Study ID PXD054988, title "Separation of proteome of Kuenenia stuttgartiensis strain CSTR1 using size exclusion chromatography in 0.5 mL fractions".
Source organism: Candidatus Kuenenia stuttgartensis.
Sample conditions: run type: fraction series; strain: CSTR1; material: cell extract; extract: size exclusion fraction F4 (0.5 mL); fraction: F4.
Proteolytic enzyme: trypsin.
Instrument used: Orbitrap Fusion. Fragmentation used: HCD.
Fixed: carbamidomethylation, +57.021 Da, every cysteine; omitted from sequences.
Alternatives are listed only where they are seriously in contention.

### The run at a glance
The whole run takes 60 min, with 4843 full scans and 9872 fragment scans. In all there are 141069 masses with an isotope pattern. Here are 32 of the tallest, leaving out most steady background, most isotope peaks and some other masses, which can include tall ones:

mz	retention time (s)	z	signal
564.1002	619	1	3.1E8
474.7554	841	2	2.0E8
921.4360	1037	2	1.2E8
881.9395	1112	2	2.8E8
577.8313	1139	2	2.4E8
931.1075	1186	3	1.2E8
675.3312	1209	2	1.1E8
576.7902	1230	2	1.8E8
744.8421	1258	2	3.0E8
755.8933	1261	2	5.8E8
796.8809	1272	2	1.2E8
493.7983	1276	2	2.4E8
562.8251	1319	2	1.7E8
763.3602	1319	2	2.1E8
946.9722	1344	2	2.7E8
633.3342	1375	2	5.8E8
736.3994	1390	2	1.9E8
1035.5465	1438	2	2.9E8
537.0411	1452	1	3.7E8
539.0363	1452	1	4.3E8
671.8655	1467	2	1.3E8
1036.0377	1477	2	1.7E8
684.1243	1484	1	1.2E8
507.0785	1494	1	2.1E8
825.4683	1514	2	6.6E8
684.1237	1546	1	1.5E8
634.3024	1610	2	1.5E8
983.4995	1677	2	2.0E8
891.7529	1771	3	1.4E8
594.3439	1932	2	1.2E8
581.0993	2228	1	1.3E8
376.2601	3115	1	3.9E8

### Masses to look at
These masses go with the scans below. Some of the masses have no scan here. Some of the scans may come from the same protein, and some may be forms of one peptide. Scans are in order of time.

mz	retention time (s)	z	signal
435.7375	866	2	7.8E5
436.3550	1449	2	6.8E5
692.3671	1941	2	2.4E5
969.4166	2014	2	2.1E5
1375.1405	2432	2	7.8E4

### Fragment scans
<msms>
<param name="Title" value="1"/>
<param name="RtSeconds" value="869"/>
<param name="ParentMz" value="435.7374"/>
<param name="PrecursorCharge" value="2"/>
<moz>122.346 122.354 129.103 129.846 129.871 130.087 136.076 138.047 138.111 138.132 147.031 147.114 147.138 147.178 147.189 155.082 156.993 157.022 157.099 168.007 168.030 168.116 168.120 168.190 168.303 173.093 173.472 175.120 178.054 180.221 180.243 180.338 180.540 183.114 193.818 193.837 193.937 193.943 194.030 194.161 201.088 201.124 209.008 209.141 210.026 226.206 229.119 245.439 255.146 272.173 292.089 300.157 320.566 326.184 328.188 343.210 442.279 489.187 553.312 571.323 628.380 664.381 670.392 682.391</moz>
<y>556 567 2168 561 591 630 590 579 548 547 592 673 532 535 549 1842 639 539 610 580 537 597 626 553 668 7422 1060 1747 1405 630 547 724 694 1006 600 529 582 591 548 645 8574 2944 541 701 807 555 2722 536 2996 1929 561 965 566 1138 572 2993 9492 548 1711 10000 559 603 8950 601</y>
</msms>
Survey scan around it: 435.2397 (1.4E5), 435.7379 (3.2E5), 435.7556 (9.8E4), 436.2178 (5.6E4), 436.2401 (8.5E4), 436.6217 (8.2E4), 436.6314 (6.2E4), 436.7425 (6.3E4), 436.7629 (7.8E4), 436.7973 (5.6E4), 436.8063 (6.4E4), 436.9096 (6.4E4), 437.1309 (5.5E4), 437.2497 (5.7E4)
Best hit: unknown

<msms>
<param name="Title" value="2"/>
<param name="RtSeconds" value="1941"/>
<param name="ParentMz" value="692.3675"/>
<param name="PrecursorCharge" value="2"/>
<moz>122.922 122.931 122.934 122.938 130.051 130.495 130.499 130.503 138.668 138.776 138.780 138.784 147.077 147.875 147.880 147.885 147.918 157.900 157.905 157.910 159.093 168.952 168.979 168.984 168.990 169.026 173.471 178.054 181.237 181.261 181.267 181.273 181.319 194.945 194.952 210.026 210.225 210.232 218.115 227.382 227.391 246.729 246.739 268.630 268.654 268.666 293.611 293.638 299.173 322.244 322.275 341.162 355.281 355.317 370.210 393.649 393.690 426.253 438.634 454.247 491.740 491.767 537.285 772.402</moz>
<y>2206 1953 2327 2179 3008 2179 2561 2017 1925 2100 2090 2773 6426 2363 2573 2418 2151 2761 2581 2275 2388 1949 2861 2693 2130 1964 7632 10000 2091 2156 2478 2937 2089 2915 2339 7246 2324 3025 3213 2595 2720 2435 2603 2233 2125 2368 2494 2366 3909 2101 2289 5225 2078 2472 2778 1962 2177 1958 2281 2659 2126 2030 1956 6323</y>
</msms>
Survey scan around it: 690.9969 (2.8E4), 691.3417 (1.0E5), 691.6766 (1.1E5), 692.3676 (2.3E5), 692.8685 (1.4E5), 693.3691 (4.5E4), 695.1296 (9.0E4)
Best hit: no peptide assigned

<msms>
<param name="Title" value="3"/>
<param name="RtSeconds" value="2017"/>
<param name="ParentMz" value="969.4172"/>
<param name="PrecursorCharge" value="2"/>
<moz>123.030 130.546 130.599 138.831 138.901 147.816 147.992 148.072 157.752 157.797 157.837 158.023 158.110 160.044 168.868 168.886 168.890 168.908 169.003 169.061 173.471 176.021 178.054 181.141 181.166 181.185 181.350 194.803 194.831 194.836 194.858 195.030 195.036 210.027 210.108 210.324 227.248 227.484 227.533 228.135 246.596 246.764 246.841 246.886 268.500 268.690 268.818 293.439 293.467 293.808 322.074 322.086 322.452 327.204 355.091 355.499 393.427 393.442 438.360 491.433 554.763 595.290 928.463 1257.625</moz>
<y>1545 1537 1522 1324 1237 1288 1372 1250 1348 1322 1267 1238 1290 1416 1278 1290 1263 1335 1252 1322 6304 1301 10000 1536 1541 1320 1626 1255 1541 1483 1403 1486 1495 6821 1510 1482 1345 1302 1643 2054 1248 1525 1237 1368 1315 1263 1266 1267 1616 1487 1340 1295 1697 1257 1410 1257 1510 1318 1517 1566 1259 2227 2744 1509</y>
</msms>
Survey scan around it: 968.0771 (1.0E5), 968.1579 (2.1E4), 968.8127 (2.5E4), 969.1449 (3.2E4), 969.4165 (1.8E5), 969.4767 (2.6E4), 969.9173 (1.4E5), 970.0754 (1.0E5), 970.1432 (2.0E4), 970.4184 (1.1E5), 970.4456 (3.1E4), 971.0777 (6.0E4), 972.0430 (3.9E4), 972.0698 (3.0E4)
Best hit: EFDECSEIGYIWDFK
Est. probability: 60%
Source protein: Uncharacterized protein (KsCSTR_28180, Q1Q0T5, Kuenenia stuttgartiensis), if the peptide is right
Fragment assignments:
595.29: y4
928.46: y7
1257.63: y10

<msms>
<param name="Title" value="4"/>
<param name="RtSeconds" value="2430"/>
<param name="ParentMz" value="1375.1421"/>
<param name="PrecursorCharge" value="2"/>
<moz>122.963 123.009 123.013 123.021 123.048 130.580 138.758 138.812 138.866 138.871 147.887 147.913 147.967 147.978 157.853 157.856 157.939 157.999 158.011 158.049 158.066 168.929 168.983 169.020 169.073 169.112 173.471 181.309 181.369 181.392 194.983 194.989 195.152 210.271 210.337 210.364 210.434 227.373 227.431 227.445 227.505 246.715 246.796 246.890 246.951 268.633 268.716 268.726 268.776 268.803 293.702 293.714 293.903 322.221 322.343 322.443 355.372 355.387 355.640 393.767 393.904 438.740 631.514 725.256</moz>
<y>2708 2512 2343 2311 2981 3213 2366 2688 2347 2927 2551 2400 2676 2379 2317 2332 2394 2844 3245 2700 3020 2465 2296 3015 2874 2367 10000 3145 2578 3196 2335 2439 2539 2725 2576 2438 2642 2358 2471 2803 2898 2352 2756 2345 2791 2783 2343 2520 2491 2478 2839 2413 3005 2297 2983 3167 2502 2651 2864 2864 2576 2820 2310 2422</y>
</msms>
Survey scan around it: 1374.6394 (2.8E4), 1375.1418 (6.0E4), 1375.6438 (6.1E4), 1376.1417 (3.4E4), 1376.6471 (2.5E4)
Best hit: unknown

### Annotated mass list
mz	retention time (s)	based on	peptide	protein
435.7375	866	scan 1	unknown	-
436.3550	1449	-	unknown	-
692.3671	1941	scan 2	unknown	-
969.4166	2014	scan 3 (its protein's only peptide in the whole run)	EFDECSEIGYIWDFK (uncertain)	Uncharacterized protein (Q1Q0T5), if the peptide is right (rests on one peptide)
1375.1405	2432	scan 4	unknown	-